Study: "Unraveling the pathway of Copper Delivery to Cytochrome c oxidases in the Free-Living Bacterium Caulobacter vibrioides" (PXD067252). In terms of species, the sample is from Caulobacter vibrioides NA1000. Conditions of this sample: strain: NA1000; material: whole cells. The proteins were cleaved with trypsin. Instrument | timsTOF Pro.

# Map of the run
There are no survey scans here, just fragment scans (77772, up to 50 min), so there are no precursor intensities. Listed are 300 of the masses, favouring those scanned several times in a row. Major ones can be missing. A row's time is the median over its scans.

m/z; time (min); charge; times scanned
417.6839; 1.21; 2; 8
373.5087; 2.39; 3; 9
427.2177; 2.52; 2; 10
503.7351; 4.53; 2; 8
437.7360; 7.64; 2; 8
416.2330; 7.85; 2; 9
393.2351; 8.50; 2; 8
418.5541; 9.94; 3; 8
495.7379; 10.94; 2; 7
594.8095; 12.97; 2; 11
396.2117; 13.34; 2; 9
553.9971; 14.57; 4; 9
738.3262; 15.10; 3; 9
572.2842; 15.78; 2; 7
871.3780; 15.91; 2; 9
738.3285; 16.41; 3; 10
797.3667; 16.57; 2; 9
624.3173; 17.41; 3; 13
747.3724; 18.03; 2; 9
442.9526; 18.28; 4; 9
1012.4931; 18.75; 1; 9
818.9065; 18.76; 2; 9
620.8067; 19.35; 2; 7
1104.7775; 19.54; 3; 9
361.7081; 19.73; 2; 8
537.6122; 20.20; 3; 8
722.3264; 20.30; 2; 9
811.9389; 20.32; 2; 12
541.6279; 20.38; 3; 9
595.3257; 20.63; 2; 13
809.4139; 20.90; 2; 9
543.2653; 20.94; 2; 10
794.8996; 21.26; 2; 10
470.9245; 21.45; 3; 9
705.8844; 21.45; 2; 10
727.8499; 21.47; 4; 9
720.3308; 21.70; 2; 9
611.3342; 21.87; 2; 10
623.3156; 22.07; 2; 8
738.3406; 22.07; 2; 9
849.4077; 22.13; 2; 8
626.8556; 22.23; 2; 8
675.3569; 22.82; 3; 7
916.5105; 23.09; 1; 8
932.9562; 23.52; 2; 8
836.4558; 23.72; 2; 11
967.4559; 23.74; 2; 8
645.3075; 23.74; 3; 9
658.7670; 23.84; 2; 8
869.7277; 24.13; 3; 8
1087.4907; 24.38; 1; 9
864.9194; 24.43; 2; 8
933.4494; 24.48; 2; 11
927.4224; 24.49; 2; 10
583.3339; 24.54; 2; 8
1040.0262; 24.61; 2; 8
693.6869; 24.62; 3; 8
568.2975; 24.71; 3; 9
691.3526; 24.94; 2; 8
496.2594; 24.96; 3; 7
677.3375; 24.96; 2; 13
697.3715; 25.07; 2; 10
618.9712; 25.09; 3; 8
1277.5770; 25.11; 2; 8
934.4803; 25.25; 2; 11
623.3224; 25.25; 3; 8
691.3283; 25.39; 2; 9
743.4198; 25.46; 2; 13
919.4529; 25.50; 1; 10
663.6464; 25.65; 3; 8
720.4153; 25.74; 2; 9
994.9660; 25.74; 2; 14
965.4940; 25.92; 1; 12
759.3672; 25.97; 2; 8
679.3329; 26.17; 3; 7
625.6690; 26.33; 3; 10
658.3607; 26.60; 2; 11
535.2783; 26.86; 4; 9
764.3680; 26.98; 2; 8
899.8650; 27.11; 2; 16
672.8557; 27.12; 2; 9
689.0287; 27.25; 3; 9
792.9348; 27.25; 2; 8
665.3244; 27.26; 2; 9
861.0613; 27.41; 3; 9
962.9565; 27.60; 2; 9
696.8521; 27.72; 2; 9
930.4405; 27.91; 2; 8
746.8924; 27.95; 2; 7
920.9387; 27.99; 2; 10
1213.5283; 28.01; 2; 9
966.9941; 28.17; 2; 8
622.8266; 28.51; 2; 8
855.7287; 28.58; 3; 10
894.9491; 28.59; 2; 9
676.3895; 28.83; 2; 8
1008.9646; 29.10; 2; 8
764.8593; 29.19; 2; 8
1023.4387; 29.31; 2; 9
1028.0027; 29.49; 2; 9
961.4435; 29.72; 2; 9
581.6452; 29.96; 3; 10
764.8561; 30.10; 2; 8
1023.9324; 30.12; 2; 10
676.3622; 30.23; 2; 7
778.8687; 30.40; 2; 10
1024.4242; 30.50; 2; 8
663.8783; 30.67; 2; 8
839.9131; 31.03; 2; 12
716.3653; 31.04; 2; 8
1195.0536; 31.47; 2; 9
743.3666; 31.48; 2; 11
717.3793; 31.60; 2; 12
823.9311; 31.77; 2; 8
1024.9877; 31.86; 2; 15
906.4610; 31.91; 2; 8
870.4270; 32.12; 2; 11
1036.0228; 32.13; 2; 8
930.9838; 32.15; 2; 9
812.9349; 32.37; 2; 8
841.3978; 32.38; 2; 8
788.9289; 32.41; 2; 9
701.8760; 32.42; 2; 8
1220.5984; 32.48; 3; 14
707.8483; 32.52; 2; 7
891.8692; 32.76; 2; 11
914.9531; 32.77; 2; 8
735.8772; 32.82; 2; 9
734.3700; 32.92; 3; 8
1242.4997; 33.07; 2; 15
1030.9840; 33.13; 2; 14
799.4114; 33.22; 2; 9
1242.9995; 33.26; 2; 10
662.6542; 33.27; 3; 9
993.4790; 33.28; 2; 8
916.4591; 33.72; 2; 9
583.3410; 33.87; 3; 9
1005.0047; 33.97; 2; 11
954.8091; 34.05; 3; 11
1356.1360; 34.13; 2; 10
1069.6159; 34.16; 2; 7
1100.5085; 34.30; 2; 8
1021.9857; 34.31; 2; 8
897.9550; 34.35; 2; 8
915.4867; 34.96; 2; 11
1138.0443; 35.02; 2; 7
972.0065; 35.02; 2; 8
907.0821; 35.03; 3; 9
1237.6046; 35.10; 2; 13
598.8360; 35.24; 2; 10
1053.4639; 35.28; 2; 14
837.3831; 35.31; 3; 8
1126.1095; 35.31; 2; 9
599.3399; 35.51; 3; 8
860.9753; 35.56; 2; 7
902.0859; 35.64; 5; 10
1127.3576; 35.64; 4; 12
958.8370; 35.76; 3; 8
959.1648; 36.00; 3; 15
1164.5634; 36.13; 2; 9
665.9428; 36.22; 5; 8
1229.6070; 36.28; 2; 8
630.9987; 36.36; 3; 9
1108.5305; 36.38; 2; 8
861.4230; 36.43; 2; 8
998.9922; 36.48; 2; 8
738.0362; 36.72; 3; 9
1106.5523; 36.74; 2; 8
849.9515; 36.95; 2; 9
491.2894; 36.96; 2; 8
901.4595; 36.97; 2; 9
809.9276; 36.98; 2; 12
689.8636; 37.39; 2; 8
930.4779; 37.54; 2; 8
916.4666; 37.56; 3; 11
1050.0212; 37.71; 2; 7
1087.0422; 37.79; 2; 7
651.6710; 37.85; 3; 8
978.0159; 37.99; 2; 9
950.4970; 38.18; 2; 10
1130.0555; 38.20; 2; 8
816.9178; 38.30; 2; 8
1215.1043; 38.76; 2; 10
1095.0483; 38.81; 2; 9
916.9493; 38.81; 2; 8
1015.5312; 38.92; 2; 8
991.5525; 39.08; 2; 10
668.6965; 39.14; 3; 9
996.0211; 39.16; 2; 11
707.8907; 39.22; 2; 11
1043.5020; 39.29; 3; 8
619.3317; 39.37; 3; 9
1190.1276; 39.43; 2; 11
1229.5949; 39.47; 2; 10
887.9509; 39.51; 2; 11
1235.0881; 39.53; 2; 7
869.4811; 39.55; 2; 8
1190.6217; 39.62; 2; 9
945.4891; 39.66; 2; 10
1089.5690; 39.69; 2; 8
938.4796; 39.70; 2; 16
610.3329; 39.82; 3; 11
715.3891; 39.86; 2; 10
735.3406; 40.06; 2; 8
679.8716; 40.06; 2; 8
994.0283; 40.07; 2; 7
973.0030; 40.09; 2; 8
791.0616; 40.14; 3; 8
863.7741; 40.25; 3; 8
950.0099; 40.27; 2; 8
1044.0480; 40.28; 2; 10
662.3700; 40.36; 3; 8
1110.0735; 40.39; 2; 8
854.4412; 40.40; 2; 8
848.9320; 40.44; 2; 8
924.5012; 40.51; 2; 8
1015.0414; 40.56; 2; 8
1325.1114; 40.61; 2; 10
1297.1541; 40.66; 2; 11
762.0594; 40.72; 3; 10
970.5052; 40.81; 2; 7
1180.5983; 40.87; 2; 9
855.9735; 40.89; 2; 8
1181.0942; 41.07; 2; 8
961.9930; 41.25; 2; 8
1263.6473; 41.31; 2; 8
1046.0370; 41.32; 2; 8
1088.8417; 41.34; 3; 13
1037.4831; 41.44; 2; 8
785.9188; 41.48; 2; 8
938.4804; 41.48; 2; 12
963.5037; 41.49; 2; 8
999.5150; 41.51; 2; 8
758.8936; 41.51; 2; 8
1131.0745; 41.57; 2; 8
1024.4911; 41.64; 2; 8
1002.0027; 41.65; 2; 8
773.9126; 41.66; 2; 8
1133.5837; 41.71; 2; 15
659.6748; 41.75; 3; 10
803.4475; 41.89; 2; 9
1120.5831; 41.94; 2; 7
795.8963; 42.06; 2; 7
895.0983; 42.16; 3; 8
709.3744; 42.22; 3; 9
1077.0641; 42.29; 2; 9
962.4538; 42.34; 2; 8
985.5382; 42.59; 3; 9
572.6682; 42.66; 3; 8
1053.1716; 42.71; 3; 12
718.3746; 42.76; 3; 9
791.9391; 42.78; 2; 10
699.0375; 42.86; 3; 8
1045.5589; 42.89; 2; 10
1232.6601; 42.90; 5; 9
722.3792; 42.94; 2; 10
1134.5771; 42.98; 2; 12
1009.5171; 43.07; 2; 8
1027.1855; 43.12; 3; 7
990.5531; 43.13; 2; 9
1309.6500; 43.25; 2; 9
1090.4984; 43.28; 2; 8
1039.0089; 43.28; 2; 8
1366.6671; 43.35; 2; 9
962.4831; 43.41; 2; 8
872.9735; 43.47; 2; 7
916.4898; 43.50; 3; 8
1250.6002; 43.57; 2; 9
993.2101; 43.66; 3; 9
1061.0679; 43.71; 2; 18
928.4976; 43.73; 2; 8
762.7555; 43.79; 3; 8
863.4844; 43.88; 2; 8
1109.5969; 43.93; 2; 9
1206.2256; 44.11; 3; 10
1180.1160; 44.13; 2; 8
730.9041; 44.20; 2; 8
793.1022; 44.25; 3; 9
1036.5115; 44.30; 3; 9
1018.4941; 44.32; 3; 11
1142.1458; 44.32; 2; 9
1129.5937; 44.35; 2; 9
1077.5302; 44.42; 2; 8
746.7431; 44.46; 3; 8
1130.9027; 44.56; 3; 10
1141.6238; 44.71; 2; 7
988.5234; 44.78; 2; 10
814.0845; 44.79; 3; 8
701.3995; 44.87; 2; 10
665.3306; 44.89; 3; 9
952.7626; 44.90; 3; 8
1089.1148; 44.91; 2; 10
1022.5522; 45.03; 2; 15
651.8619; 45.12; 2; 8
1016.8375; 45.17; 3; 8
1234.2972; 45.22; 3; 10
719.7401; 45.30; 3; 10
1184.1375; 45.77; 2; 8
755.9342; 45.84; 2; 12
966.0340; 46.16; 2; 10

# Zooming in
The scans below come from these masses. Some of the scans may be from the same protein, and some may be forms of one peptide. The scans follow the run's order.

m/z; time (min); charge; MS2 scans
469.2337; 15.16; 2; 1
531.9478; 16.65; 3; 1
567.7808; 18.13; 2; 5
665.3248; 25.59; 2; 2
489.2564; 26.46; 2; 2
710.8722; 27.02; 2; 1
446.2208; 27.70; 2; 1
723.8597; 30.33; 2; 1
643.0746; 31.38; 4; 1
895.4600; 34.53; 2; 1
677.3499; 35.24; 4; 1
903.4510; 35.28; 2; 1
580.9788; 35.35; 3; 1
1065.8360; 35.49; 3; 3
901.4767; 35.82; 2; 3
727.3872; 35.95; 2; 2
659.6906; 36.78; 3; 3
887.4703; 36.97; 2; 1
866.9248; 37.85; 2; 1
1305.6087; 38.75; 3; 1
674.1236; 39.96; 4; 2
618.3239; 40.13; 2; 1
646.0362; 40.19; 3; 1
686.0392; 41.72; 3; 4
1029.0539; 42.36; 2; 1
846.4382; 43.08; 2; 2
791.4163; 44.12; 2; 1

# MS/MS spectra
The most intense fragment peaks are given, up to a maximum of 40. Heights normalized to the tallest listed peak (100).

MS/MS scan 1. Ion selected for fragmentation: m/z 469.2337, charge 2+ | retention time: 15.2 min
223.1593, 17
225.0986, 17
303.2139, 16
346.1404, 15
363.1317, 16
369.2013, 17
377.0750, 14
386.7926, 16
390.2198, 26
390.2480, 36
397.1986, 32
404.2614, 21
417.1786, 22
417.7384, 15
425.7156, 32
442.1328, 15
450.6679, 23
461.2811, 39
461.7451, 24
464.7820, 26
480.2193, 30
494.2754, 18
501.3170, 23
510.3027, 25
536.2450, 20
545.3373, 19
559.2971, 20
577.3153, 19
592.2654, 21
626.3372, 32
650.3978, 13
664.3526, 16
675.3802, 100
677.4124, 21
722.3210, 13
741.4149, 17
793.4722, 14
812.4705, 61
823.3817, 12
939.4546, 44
Best match: MMVDASKR
Confidence in the match: 98%
Also possible: none in contention
Peak assignments:
303.2139,y2
390.2480,y3
461.2811,y4
675.3802,y6

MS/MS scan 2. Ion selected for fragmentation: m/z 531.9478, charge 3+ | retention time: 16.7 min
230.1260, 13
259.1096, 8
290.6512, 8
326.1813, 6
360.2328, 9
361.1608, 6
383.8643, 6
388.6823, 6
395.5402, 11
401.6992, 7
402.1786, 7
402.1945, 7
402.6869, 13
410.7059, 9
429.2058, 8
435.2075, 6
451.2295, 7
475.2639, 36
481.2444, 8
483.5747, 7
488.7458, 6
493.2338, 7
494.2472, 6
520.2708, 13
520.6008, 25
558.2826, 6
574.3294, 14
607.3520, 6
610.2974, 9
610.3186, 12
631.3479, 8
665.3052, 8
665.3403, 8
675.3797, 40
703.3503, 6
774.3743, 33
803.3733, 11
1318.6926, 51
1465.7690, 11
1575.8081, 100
Best match: no confident match

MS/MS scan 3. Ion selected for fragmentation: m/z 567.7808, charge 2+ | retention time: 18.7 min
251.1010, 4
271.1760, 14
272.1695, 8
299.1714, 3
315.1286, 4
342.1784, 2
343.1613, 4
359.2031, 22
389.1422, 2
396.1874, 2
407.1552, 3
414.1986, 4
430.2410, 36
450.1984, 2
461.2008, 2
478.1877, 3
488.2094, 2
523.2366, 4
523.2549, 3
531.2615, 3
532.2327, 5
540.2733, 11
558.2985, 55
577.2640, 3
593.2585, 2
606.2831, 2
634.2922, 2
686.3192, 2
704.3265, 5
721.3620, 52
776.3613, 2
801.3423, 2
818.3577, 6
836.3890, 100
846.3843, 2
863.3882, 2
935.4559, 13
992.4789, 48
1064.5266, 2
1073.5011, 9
Best match: AAGVDYQASPR
Confidence in the match: 99%
Also possible: none in contention
Peak assignments:
271.1760,a4
272.1695,y2
299.1714,b4
342.1784,y3-NH3
343.1613,int AGVD
359.2031,y3
396.1874,b5-H2O
407.1552,int DYQ
414.1986,b5
430.2410,y4
450.1984,int YQAS
523.2549,y10-H2O^2
558.2985,y5
577.2640,b6
721.3620,y6
776.3613,b8
836.3890,y7
863.3882,b9
935.4559,y8
992.4789,y9

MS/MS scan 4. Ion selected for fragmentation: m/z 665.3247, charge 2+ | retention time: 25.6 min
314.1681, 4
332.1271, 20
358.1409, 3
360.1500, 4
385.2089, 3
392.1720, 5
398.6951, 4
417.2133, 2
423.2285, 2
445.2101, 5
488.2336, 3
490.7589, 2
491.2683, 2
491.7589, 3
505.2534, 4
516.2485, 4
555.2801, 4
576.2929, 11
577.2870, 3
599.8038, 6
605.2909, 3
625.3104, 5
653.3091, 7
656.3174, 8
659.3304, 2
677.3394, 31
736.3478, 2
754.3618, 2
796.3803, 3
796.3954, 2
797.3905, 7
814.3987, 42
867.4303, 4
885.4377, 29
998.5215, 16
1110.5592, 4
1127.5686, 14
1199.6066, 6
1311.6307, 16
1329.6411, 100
Best match: MAELAHTALGC[Carbamidomethyl]R
Confidence in the match: 99%
Also possible: none in contention
Peak assignments:
332.1271,b3
385.2089,int AELA
392.1720,y3
398.6951,y7-H2O^2
445.2101,b4
488.2336,y4-NH3
490.7589,y9-H2O^2
505.2534,y4
516.2485,b5
555.2801,y10-H2O^2
576.2929,y5
599.8038,y11^2
625.3104,a6
653.3091,b6
656.3174,parent-H2O^2
659.3304,y6-H2O
677.3394,y6
736.3478,b7-H2O
754.3618,b7
796.3954,y7-H2O
814.3987,y7
867.4303,y8-H2O
885.4377,y8
998.5215,y9
1127.5686,y10
1329.6411,parent

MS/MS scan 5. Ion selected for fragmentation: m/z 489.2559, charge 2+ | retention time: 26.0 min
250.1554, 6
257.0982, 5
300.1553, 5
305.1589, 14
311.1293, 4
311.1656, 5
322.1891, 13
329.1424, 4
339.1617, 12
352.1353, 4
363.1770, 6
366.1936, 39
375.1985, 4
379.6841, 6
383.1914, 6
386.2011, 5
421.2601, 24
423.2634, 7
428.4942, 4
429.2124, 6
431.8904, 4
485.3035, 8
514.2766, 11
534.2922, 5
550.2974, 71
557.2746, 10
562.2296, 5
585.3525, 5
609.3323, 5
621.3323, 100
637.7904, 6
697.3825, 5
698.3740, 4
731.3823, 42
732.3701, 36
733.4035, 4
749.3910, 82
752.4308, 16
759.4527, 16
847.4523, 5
Best match: EVQAEVFR
Confidence in the match: 99%
Also possible: none in contention
Peak assignments:
300.1553,int AEV
305.1589,y2-NH3
311.1656,y5^2
322.1891,y2
329.1424,int QAE
339.1617,b3-H2O
366.1936,y6-H2O^2
375.1985,y6^2
421.2601,y3
550.2974,y4
621.3323,y5
731.3823,y6-H2O
732.3701,y6-NH3
749.3910,y6

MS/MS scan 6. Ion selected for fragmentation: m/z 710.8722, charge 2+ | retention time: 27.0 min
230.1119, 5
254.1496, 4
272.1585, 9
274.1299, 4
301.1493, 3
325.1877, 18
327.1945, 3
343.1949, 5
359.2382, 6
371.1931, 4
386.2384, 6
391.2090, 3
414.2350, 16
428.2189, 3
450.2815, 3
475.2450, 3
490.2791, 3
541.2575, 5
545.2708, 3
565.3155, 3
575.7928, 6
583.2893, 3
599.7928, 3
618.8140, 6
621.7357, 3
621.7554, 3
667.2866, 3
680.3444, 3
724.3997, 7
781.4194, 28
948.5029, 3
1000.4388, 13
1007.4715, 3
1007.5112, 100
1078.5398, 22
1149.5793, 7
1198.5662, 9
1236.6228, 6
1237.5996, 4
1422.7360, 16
Best match: ALSAAPEGPHMAIR
Confidence in the match: 99%
Also possible: none in contention
Peak assignments:
230.1119,int SAA
254.1496,b3-H2O
272.1585,b3
325.1877,b4-H2O
343.1949,b4
359.2382,y3
386.2384,a5
391.2090,y7^2
414.2350,b5
490.2791,y4
618.8140,y12^2
724.3997,y6
781.4194,y7
1007.5112,y9
1078.5398,y10
1149.5793,y11
1236.6228,y12

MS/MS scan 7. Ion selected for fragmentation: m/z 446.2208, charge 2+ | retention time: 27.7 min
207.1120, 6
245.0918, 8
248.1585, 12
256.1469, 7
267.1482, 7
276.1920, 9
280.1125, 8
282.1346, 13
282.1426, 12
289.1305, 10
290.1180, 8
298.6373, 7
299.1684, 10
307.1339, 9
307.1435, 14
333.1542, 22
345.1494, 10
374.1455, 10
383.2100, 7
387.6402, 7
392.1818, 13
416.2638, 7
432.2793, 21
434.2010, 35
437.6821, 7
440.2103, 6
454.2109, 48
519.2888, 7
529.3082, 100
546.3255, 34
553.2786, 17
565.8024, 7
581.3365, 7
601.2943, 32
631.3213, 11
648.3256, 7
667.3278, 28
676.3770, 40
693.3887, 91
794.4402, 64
Best match: unknown

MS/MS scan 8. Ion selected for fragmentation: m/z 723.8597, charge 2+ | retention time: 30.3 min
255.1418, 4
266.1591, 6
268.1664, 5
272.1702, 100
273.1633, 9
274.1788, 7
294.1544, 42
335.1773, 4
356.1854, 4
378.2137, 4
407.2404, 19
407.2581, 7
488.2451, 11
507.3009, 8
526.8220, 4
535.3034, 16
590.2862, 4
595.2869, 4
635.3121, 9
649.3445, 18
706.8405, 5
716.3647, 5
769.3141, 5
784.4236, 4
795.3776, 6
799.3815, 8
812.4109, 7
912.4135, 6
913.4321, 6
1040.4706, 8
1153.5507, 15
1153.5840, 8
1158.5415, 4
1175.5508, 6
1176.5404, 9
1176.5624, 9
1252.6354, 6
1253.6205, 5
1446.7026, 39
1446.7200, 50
Best match: GHVLQNYFTDPR
Confidence in the match: 99%
Also possible: none in contention
Peak assignments:
255.1418,y2-NH3
266.1591,a3
272.1702,y2
294.1544,b3
407.2404,b4
488.2451,y4
507.3009,a5
535.3034,b5
635.3121,y5
649.3445,b6
795.3776,b7-NH3
812.4109,b7
912.4135,y7
1040.4706,y8
1153.5507,y9
1158.5415,b10-NH3
1175.5508,b10
1252.6354,y10
1446.7026,parent

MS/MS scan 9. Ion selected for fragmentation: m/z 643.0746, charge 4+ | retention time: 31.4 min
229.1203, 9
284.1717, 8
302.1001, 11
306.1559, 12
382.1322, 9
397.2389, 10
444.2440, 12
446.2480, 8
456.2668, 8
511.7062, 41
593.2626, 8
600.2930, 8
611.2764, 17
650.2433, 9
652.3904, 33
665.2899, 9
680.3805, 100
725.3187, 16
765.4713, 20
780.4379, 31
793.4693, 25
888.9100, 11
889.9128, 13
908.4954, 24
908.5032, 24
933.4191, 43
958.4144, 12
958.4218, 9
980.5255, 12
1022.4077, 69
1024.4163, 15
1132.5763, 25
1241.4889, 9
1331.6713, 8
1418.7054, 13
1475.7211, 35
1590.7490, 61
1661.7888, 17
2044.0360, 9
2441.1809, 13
Best match: GAGGRPALLDADGSSIVVHANPDDHK
Confidence in the match: 90%
Also possible: none in contention
Peak assignments:
229.1203,int LD
284.1717,y2
302.1001,int DAD
397.2389,b9^2
593.2626,y5-H2O
611.2764,y5
652.3904,a8
680.3805,b8
725.3187,y6
765.4713,a9
793.4693,b9
888.9100,y17^2
908.4954,b10
933.4191,y8
1331.6713,y12
1418.7054,y13
1475.7211,y14
1590.7490,y15
1661.7888,y16

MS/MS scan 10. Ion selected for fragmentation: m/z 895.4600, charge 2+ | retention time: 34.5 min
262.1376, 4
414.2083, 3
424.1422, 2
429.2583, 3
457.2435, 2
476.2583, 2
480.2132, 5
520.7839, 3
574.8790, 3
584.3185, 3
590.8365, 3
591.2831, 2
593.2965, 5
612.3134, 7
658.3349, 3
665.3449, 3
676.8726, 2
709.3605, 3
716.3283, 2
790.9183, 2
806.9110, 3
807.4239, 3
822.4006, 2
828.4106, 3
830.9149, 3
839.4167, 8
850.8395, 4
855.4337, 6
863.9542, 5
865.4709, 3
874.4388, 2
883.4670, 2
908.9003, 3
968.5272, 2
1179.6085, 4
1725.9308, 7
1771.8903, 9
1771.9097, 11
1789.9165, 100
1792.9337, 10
Best match: LPYTHSGVLASALAM[Oxidation]DK
Confidence in the match: 90%
Also possible: none in contention
Peak assignments:
262.1376,y2
457.2435,b4-H2O
480.2132,y4
584.3185,a5
593.2965,y5
612.3134,b5
658.3349,y13^2
822.4006,y8
855.4337,b8
968.5272,b9
1179.6085,b12-H2O
1789.9165,parent

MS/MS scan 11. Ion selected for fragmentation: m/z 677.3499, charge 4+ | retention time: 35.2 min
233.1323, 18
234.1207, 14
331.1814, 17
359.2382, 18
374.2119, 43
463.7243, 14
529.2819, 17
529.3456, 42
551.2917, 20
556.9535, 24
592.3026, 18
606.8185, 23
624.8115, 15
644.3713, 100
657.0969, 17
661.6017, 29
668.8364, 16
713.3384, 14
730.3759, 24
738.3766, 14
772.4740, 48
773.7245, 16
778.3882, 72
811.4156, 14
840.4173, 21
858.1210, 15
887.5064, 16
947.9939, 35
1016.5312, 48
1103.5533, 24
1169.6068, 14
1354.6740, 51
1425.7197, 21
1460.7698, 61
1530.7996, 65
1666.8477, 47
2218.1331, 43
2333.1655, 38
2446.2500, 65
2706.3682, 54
Best match: M[Oxidation]LIDSHVNLHAPQFAEDKDAVIAR
Confidence in the match: 99%
Also possible: none in contention
Peak assignments:
233.1323,a2
359.2382,y3
374.2119,b3
463.7243,b8^2
529.3456,y5
644.3713,y6
713.3384,b6
730.3759,y13^2
772.4740,y7
778.3882,y21^3
887.5064,y8
947.9939,y17^2
1016.5312,y9
1530.7996,y14
2218.1331,y20
2333.1655,y21
2446.2500,y22
2706.3682,parent

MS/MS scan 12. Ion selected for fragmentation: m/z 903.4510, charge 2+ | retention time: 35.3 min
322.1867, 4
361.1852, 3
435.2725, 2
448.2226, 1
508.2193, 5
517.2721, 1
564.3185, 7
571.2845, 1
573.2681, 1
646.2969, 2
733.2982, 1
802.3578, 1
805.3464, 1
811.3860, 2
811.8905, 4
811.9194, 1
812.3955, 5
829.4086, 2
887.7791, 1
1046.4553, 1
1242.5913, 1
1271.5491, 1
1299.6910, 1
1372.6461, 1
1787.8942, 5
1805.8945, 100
Best match: ALHLEPVEIAC[Carbamidomethyl]GPEDR
Confidence in the match: 90%
Also possible: none in contention
Peak assignments:
322.1867,b3
435.2725,b4
564.3185,b5
573.2681,y5
733.2982,y6
811.3860,y14^2
811.8905,y14^2 13C
812.3955,y14^2 13C2
1046.4553,y9
1242.5913,y11
1805.8945,parent

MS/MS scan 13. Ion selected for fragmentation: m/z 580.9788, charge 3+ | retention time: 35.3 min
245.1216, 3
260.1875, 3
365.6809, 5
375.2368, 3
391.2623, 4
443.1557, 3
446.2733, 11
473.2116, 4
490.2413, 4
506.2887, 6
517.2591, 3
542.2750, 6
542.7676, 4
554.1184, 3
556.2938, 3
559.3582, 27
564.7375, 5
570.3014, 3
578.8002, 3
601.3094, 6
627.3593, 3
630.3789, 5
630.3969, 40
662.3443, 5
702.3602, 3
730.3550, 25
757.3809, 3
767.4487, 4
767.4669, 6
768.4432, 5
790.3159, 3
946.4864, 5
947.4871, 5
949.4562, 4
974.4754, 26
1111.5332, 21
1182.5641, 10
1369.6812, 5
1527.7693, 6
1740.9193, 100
Best match: MRAEIEPFHAIAISR
Confidence in the match: 99%
Also possible: none in contention
Peak assignments:
245.1216,y2-NH3
365.6809,b6^2
375.2368,y3
446.2733,y4
506.2887,y9^2
559.3582,y5
601.3094,b5
627.3593,y11^2
630.3969,y6
702.3602,a6
730.3550,b6
767.4487,y7
946.4864,a8
947.4871,a8 13C
974.4754,b8
1111.5332,b9
1182.5641,b10
1740.9193,parent

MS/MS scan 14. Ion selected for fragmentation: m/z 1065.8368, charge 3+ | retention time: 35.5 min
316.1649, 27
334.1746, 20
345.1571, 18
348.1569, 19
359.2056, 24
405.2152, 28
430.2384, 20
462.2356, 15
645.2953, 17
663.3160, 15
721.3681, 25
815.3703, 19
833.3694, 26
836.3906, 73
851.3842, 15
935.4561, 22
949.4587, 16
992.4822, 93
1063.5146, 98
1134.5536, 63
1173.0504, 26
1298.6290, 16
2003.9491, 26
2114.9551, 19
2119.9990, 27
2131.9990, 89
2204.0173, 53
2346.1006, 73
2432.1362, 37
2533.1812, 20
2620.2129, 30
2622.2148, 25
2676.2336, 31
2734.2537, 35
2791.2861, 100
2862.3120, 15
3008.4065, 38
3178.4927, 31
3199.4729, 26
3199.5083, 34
Against scan 3, the neutral mass is about 2060.94 Da heavier. Recurring here: scan 3's y3, y4, y6, y7, y8 and y9.
Best match: VSFAGGGSTSPQDYKDVTTYAAGVDYQASPR
Confidence in the match: 99%
Also possible: none in contention
Peak assignments:
316.1649,b3-H2O
334.1746,b3
359.2056,y3
405.2152,b4
430.2384,y4
462.2356,b5
645.2953,b8-H2O
663.3160,b8
721.3681,y6
833.3694,b10-H2O
836.3906,y7
851.3842,b10
935.4561,y8
992.4822,y9
1063.5146,y10
1134.5536,y11
1173.0504,y21^2
2114.9551,b21-H2O
2119.9990,y19
2204.0173,b22
2432.1362,y22
2533.1812,y23
2620.2129,y24
2734.2537,y26
2791.2861,y27
2862.3120,y28

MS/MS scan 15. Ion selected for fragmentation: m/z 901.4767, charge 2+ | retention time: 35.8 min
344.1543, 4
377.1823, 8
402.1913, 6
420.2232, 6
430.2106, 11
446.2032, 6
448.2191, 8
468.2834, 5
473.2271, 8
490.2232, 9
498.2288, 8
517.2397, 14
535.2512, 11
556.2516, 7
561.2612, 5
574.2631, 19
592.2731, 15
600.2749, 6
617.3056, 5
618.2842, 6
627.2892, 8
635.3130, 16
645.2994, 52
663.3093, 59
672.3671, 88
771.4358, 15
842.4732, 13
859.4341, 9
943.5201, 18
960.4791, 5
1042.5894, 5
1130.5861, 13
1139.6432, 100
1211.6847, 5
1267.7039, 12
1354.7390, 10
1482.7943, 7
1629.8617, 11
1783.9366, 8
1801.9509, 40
Best match: ATFGASGAPVTAVPESAIR
Confidence in the match: 99%
Also possible: none in contention
Peak assignments:
377.1823,b4
420.2232,a5
430.2106,b5-H2O
448.2191,b5
468.2834,int PVTAV
517.2397,b6-H2O
535.2512,b6
574.2631,b7-H2O
592.2731,b7
635.3130,a8
645.2994,b8-H2O
663.3093,b8
672.3671,y6
771.4358,y7
842.4732,y8
859.4341,b10
943.5201,y9
960.4791,b11
1042.5894,y10
1130.5861,b13
1139.6432,y11
1267.7039,y13
1354.7390,y14
1482.7943,y16
1629.8617,y17
1801.9509,parent

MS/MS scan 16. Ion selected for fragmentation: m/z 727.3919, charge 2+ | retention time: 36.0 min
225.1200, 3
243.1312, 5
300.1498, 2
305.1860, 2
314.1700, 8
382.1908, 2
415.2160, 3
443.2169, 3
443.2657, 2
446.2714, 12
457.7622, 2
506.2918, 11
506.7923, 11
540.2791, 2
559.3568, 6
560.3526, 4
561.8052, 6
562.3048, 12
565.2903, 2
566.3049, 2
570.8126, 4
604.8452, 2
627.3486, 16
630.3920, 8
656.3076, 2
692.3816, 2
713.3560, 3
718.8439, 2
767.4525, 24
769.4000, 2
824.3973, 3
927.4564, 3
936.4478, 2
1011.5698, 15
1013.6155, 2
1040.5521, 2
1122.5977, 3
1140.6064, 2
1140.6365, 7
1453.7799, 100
Compared with scan 13, the neutral mass is about 287.15 Da lighter. Recurring here: scan 13's y4, y5, y6, y7, y9^2 and y11^2. Shifted by that mass: scan 13's b5 to 314.1700 (b3 here), b6 to 443.2169 (b4 here), b9 to 824.3973 (b7 here).
Best match: AEIEPFHAIAISR
Confidence in the match: 99%
Also possible: none in contention
Peak assignments:
243.1312,int EI
314.1700,b3
415.2160,a4
443.2169,b4
446.2714,y4
457.7622,y8^2
506.2918,y9^2
506.7923,y9^2 13C
540.2791,b10^2
559.3568,y5
561.8052,y10-H2O^2
562.3048,y10-NH3^2
566.3049,int PFHAI
570.8126,y10^2
627.3486,y11^2
630.3920,y6
767.4525,y7
824.3973,b7
1011.5698,y9
1122.5977,y10-H2O
1140.6064,y10
1453.7799,parent

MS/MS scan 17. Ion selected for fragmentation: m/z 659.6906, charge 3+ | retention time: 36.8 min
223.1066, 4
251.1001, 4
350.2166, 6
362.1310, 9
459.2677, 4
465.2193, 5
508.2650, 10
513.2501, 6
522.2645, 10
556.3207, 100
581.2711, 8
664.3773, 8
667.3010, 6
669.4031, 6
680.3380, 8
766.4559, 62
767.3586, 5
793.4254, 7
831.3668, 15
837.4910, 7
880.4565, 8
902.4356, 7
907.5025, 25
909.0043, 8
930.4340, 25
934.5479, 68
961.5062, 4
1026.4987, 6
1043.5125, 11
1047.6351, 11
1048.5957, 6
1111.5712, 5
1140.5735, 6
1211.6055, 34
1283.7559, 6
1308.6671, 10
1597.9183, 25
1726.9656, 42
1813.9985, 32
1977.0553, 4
Best match: YSEGGSIHVLPAPIPNAVR
Confidence in the match: 99%
Also possible: none in contention
Peak assignments:
223.1066,a2
251.1001,b2
350.2166,int IHV
362.1310,b3-H2O
459.2677,y4
513.2501,b10-H2O^2
522.2645,b10^2
556.3207,y5
669.4031,y6
766.4559,y7
831.3668,b8
837.4910,y8
902.4356,a9
907.5025,y18^2
930.4340,b9
934.5479,y9
1043.5125,b10
1047.6351,y10
1140.5735,b11
1211.6055,b12
1283.7559,y12
1308.6671,b13
1597.9183,y16
1726.9656,y17
1813.9985,y18
1977.0553,parent

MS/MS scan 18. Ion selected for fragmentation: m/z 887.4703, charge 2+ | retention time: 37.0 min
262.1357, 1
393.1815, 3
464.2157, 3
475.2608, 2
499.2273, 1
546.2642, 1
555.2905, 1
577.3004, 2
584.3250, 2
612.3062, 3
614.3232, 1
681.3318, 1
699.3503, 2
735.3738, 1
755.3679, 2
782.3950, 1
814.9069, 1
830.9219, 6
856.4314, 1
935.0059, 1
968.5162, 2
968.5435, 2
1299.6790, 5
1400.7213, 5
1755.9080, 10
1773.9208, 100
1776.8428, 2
Relative to scan 10, this peptide measures about 15.98 Da lighter. The peaks in common include that scan's b5, b9 and y2.
Best match: LPYTHSGVLASALAMDK
Confidence in the match: 99%
Also possible: none in contention
Peak assignments:
262.1357,y2
393.1815,y3
464.2157,y4
475.2608,b4
499.2273,int PYTH
577.3004,y5
612.3062,b5
681.3318,b6-H2O
699.3503,b6
735.3738,y7
782.3950,y15^2
830.9219,y16^2
968.5162,b9
1299.6790,y13
1400.7213,y14
1773.9208,parent

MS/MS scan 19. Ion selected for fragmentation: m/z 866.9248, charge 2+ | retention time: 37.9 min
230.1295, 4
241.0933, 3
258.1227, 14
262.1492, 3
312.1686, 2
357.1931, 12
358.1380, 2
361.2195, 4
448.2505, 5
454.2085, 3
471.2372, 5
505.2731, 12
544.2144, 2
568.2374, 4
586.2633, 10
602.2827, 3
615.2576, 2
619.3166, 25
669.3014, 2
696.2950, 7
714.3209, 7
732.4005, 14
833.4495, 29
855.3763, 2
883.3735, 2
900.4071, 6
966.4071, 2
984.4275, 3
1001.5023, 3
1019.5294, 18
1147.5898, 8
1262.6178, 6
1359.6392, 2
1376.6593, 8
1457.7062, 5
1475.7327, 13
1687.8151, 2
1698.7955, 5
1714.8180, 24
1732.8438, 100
Best match: WAVNDQWTLNGSVSR
Confidence in the match: 99%
Also possible: none in contention
Peak assignments:
230.1295,a2
258.1227,b2
262.1492,y2
357.1931,b3
358.1380,int NDQ
361.2195,y3
448.2505,y4
454.2085,b4-NH3
471.2372,b4
505.2731,y5
544.2144,int NDQW
586.2633,b5
602.2827,y6-NH3
619.3166,y6
714.3209,b6
732.4005,y7
833.4495,y8
883.3735,b7-NH3
900.4071,b7
984.4275,b8-NH3
1019.5294,y9
1147.5898,y10
1262.6178,y11
1359.6392,y12-NH3
1376.6593,y12
1457.7062,y13-H2O
1475.7327,y13
1732.8438,parent

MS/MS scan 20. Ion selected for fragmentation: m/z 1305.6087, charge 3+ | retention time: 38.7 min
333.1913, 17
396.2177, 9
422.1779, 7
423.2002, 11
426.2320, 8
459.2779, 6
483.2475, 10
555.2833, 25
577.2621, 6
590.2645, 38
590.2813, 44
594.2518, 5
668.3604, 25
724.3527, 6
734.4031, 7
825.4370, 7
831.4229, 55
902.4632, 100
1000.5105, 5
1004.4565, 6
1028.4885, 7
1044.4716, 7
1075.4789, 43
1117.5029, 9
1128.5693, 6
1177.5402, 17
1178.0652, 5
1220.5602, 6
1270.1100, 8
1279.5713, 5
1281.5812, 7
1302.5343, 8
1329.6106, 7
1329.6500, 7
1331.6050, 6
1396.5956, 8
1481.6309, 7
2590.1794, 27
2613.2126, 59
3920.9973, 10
Best match: none found
Some peaks fit a peptide that may have been co-isolated: APSIGELYAPQSNGFPTATDPC[Carbamidomethyl]SAR, charge 2, m/z 1304.11; its peaks: b5 426.2320, b7 668.3604, b8 831.4229, b9 902.4632, y10 1075.4789, y12 1279.5713

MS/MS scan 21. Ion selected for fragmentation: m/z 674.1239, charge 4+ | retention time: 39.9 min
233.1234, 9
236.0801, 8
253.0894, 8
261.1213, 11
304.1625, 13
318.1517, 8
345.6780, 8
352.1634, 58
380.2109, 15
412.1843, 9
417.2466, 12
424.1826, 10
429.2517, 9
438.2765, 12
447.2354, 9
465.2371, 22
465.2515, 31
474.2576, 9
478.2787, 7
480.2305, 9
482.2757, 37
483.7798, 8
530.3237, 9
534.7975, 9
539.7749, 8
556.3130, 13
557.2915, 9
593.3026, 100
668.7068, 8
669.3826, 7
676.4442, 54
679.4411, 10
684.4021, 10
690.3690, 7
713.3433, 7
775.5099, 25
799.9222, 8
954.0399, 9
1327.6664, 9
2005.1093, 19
Best match: DHVLQPPYVVKPNAEGSSVGVFIIK
Confidence in the match: 90%
Also possible: none in contention
Peak assignments:
233.1234,b4^2
253.0894,b2
345.6780,b6^2
352.1634,b3
412.1843,int PNAE
447.2354,b4-H2O
465.2515,b4
478.2787,int HVLQ
556.3130,int PPYVV
593.3026,b5
668.7068,y19^3
676.4442,y6
690.3690,b6
775.5099,y7
954.0399,y18^2

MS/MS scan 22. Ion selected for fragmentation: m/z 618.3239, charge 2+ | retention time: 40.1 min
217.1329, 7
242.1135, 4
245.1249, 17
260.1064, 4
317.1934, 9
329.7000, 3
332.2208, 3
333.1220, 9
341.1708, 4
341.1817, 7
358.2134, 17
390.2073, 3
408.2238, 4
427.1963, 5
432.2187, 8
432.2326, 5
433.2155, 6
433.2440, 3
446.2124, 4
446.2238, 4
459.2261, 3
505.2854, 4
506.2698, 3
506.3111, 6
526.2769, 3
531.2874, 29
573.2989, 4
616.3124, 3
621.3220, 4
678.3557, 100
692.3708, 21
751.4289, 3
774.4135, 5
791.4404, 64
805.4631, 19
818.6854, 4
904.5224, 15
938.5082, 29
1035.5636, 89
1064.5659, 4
Best match: AEPFIFVDAAR
Confidence in the match: 99%
Also possible: none in contention
Peak assignments:
317.1934,y3
358.2134,int PFI
427.1963,b4-H2O
432.2187,y4
531.2874,y5
678.3557,y6
774.4135,y7-NH3
791.4404,y7
938.5082,y8
1035.5636,y9

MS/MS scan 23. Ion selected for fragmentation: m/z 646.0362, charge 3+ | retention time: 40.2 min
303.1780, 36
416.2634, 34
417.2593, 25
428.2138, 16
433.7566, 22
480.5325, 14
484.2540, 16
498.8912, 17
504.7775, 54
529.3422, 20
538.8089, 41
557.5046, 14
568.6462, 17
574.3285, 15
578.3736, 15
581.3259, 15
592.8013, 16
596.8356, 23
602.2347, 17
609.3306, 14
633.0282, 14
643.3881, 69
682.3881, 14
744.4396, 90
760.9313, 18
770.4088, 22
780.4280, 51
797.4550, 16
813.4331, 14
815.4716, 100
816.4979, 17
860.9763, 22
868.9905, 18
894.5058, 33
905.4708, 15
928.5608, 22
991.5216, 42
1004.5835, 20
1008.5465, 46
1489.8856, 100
Best match: AKPGGAVAELNLATNLIGAR
Confidence in the match: 90%
Also possible: none in contention
Peak assignments:
303.1780,y3
416.2634,y4
428.2138,int AELN
504.7775,b11^2
529.3422,y5
596.8356,b13^2
643.3881,y6
744.4396,y7
760.9313,b16^2
797.4550,y8-H2O
815.4716,y8
868.9905,y18^2
894.5058,b10
928.5608,y9
991.5216,b11-NH3
1008.5465,b11

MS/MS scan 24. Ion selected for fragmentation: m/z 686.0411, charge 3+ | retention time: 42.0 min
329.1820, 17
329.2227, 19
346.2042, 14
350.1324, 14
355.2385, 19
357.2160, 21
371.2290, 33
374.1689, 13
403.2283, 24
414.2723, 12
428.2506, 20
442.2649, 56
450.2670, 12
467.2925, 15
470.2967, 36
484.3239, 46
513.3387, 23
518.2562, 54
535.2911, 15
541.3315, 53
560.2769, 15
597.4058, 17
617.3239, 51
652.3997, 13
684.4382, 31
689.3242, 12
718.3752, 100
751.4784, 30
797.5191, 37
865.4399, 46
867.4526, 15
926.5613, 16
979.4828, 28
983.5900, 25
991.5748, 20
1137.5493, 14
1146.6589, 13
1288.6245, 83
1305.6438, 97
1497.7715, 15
Best match: VSGLLAPIPAASNFTVDGQAK
Confidence in the match: 99%
Also possible: none in contention
Peak assignments:
329.1820,y3-NH3
346.2042,y3
357.2160,b4
371.2290,int SGLL
403.2283,y4
450.2670,int PIPAA
470.2967,b5
513.3387,a6
518.2562,y5
541.3315,b6
560.2769,y11-H2O^2
617.3239,y6
718.3752,y7
751.4784,b8
865.4399,y8
979.4828,y9
1137.5493,y11
1288.6245,y13-NH3
1305.6438,y13
1497.7715,y15-H2O

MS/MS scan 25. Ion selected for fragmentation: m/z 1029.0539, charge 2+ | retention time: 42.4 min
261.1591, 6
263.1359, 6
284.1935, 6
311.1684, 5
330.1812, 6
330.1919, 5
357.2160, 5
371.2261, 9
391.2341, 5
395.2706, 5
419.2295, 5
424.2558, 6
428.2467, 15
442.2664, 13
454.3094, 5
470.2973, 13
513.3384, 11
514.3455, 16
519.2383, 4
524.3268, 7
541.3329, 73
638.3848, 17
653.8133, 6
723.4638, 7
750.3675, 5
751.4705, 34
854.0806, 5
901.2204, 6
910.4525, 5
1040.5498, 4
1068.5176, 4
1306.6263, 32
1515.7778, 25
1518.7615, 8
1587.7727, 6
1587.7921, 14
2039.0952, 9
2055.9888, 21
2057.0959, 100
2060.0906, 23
Best match: unknown

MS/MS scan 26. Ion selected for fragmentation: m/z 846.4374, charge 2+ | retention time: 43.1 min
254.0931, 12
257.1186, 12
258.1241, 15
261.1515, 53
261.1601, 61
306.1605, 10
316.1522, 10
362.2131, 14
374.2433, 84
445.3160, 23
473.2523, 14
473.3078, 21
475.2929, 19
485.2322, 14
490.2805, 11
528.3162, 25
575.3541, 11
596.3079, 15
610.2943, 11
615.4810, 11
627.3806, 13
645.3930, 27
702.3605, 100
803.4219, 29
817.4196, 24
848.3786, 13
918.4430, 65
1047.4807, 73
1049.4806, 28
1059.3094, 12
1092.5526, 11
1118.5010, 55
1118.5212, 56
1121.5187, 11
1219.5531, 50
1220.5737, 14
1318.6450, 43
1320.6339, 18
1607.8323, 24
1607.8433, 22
Best match: LFLVTAEDTPDALMR
Confidence in the match: 99%
Also possible: none in contention
Peak assignments:
261.1601,b2
306.1605,y2
374.2433,b3
445.3160,a4
473.2523,y4-NH3
473.3078,b4
490.2805,y4
610.2943,y11^2
627.3806,b6-H2O
645.3930,b6
702.3605,y6
803.4219,y7
918.4430,y8
1047.4807,y9
1118.5212,y10
1219.5531,y11
1318.6450,y12

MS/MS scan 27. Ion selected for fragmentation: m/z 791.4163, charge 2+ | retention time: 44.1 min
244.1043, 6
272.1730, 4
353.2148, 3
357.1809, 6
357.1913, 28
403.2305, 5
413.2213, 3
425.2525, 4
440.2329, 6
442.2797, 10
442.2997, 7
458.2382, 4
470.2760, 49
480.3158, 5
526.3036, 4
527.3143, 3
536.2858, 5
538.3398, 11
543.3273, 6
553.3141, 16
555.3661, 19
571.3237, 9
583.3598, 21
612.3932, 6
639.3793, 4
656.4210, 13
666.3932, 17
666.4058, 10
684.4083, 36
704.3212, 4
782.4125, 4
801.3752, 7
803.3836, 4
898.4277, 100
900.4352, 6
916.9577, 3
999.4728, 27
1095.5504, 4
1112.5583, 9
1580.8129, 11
Best match: LGWLLTPPGEDLDR
Confidence in the match: 99%
Also possible: none in contention
Peak assignments:
357.1913,b3
403.2305,y3
442.2797,a4
470.2760,b4
555.3661,a5
583.3598,b5
666.3932,b6-H2O
684.4083,b6
704.3212,y6
782.4125,parent-H2O^2
801.3752,y7
898.4277,y8
999.4728,y9
1112.5583,y10

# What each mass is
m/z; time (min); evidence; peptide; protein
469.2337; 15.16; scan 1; MMVDASKR; Lactate 2-monooxygenase (A0A0H3C9F1)
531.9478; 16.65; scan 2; unlabelled; -
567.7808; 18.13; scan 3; AAGVDYQASPR; Long-chain fatty acid transport protein (A0A0H3CA13)
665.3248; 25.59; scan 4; MAELAHTALGC[Carbamidomethyl]R; ddl
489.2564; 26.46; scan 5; EVQAEVFR; Mg-dependent Dnase TatD (A0A0H3C8G2)
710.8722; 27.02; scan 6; ALSAAPEGPHMAIR; ACT domain protein (A0A0H3C6G6)
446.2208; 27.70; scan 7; unlabelled; -
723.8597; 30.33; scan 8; GHVLQNYFTDPR; Lactate 2-monooxygenase (A0A0H3C9F1)
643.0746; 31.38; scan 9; GAGGRPALLDADGSSIVVHANPDDHK; sodC
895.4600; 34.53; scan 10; LPYTHSGVLASALAM[Oxidation]DK; ddl
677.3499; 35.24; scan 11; M[Oxidation]LIDSHVNLHAPQFAEDKDAVIAR; Mg-dependent Dnase TatD (A0A0H3C8G2)
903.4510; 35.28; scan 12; ALHLEPVEIAC[Carbamidomethyl]GPEDR; Aminotransferase (A0A0H3CCD5)
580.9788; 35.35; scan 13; MRAEIEPFHAIAISR; Aminotransferase (A0A0H3CCD5)
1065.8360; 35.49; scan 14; VSFAGGGSTSPQDYKDVTTYAAGVDYQASPR; Long-chain fatty acid transport protein (A0A0H3CA13)
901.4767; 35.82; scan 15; ATFGASGAPVTAVPESAIR; RND family efflux transporter, MFP subunit (A0A0H3CC02)
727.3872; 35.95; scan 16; AEIEPFHAIAISR; Aminotransferase (A0A0H3CCD5)
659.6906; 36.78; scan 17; YSEGGSIHVLPAPIPNAVR; ddl
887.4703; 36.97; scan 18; LPYTHSGVLASALAMDK; ddl
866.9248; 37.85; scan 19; WAVNDQWTLNGSVSR; Long-chain fatty acid transport protein (A0A0H3CA13)
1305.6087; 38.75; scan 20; unlabelled; -
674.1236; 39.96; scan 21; DHVLQPPYVVKPNAEGSSVGVFIIK; ddl
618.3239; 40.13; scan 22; AEPFIFVDAAR; Heme:hemopexin-binding protein (A0A0H3C583)
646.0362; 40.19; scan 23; AKPGGAVAELNLATNLIGAR; Heme:hemopexin-binding protein (A0A0H3C583)
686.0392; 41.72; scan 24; VSGLLAPIPAASNFTVDGQAK; Long-chain fatty acid transport protein (A0A0H3CA13)
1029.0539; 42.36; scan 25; unlabelled; -
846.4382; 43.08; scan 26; LFLVTAEDTPDALMR; ACT domain protein (A0A0H3C6G6)
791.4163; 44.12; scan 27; LGWLLTPPGEDLDR; Aminotransferase (A0A0H3CCD5)

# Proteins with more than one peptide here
- Scans 1 and 8: 2 peptides of Lactate 2-monooxygenase (CCNA_01462, A0A0H3C9F1). These scans cover residues 72-79 and 202-213 of its 391 residues.
- Scans 3, 14, 19 and 24: 4 peptides of Long-chain fatty acid transport protein (CCNA_02179, A0A0H3CA13). These scans cover residues 252-272, 285-299 and 310-340 of its 432 residues.
- Scans 4, 10, 17, 18 and 21: 4 peptides of D-alanine--D-alanine ligase (ddl, Q9A5A9). These scans cover residues 92-108, 136-160, 224-242 and 248-259 of its 324 residues.
- Scans 5 and 11: 2 peptides of Mg-dependent Dnase TatD (CCNA_01898, A0A0H3C8G2). These scans cover residues 4-27 and 108-115 of its 262 residues.
- Scans 6 and 26: 2 peptides of ACT domain protein (CCNA_01092, A0A0H3C6G6). These scans cover residues 26-40 and 54-67 of its 100 residues.
- Scans 12, 13, 16 and 27: 4 peptides of Aminotransferase (CCNA_02539, A0A0H3CCD5). These scans cover residues 1-15, 125-140 and 232-245 of its 381 residues.
- Scans 22 and 23: 2 peptides of Heme:hemopexin-binding protein (CCNA_00639, A0A0H3C583). These scans cover residues 261-280 and 449-459 of its 541 residues.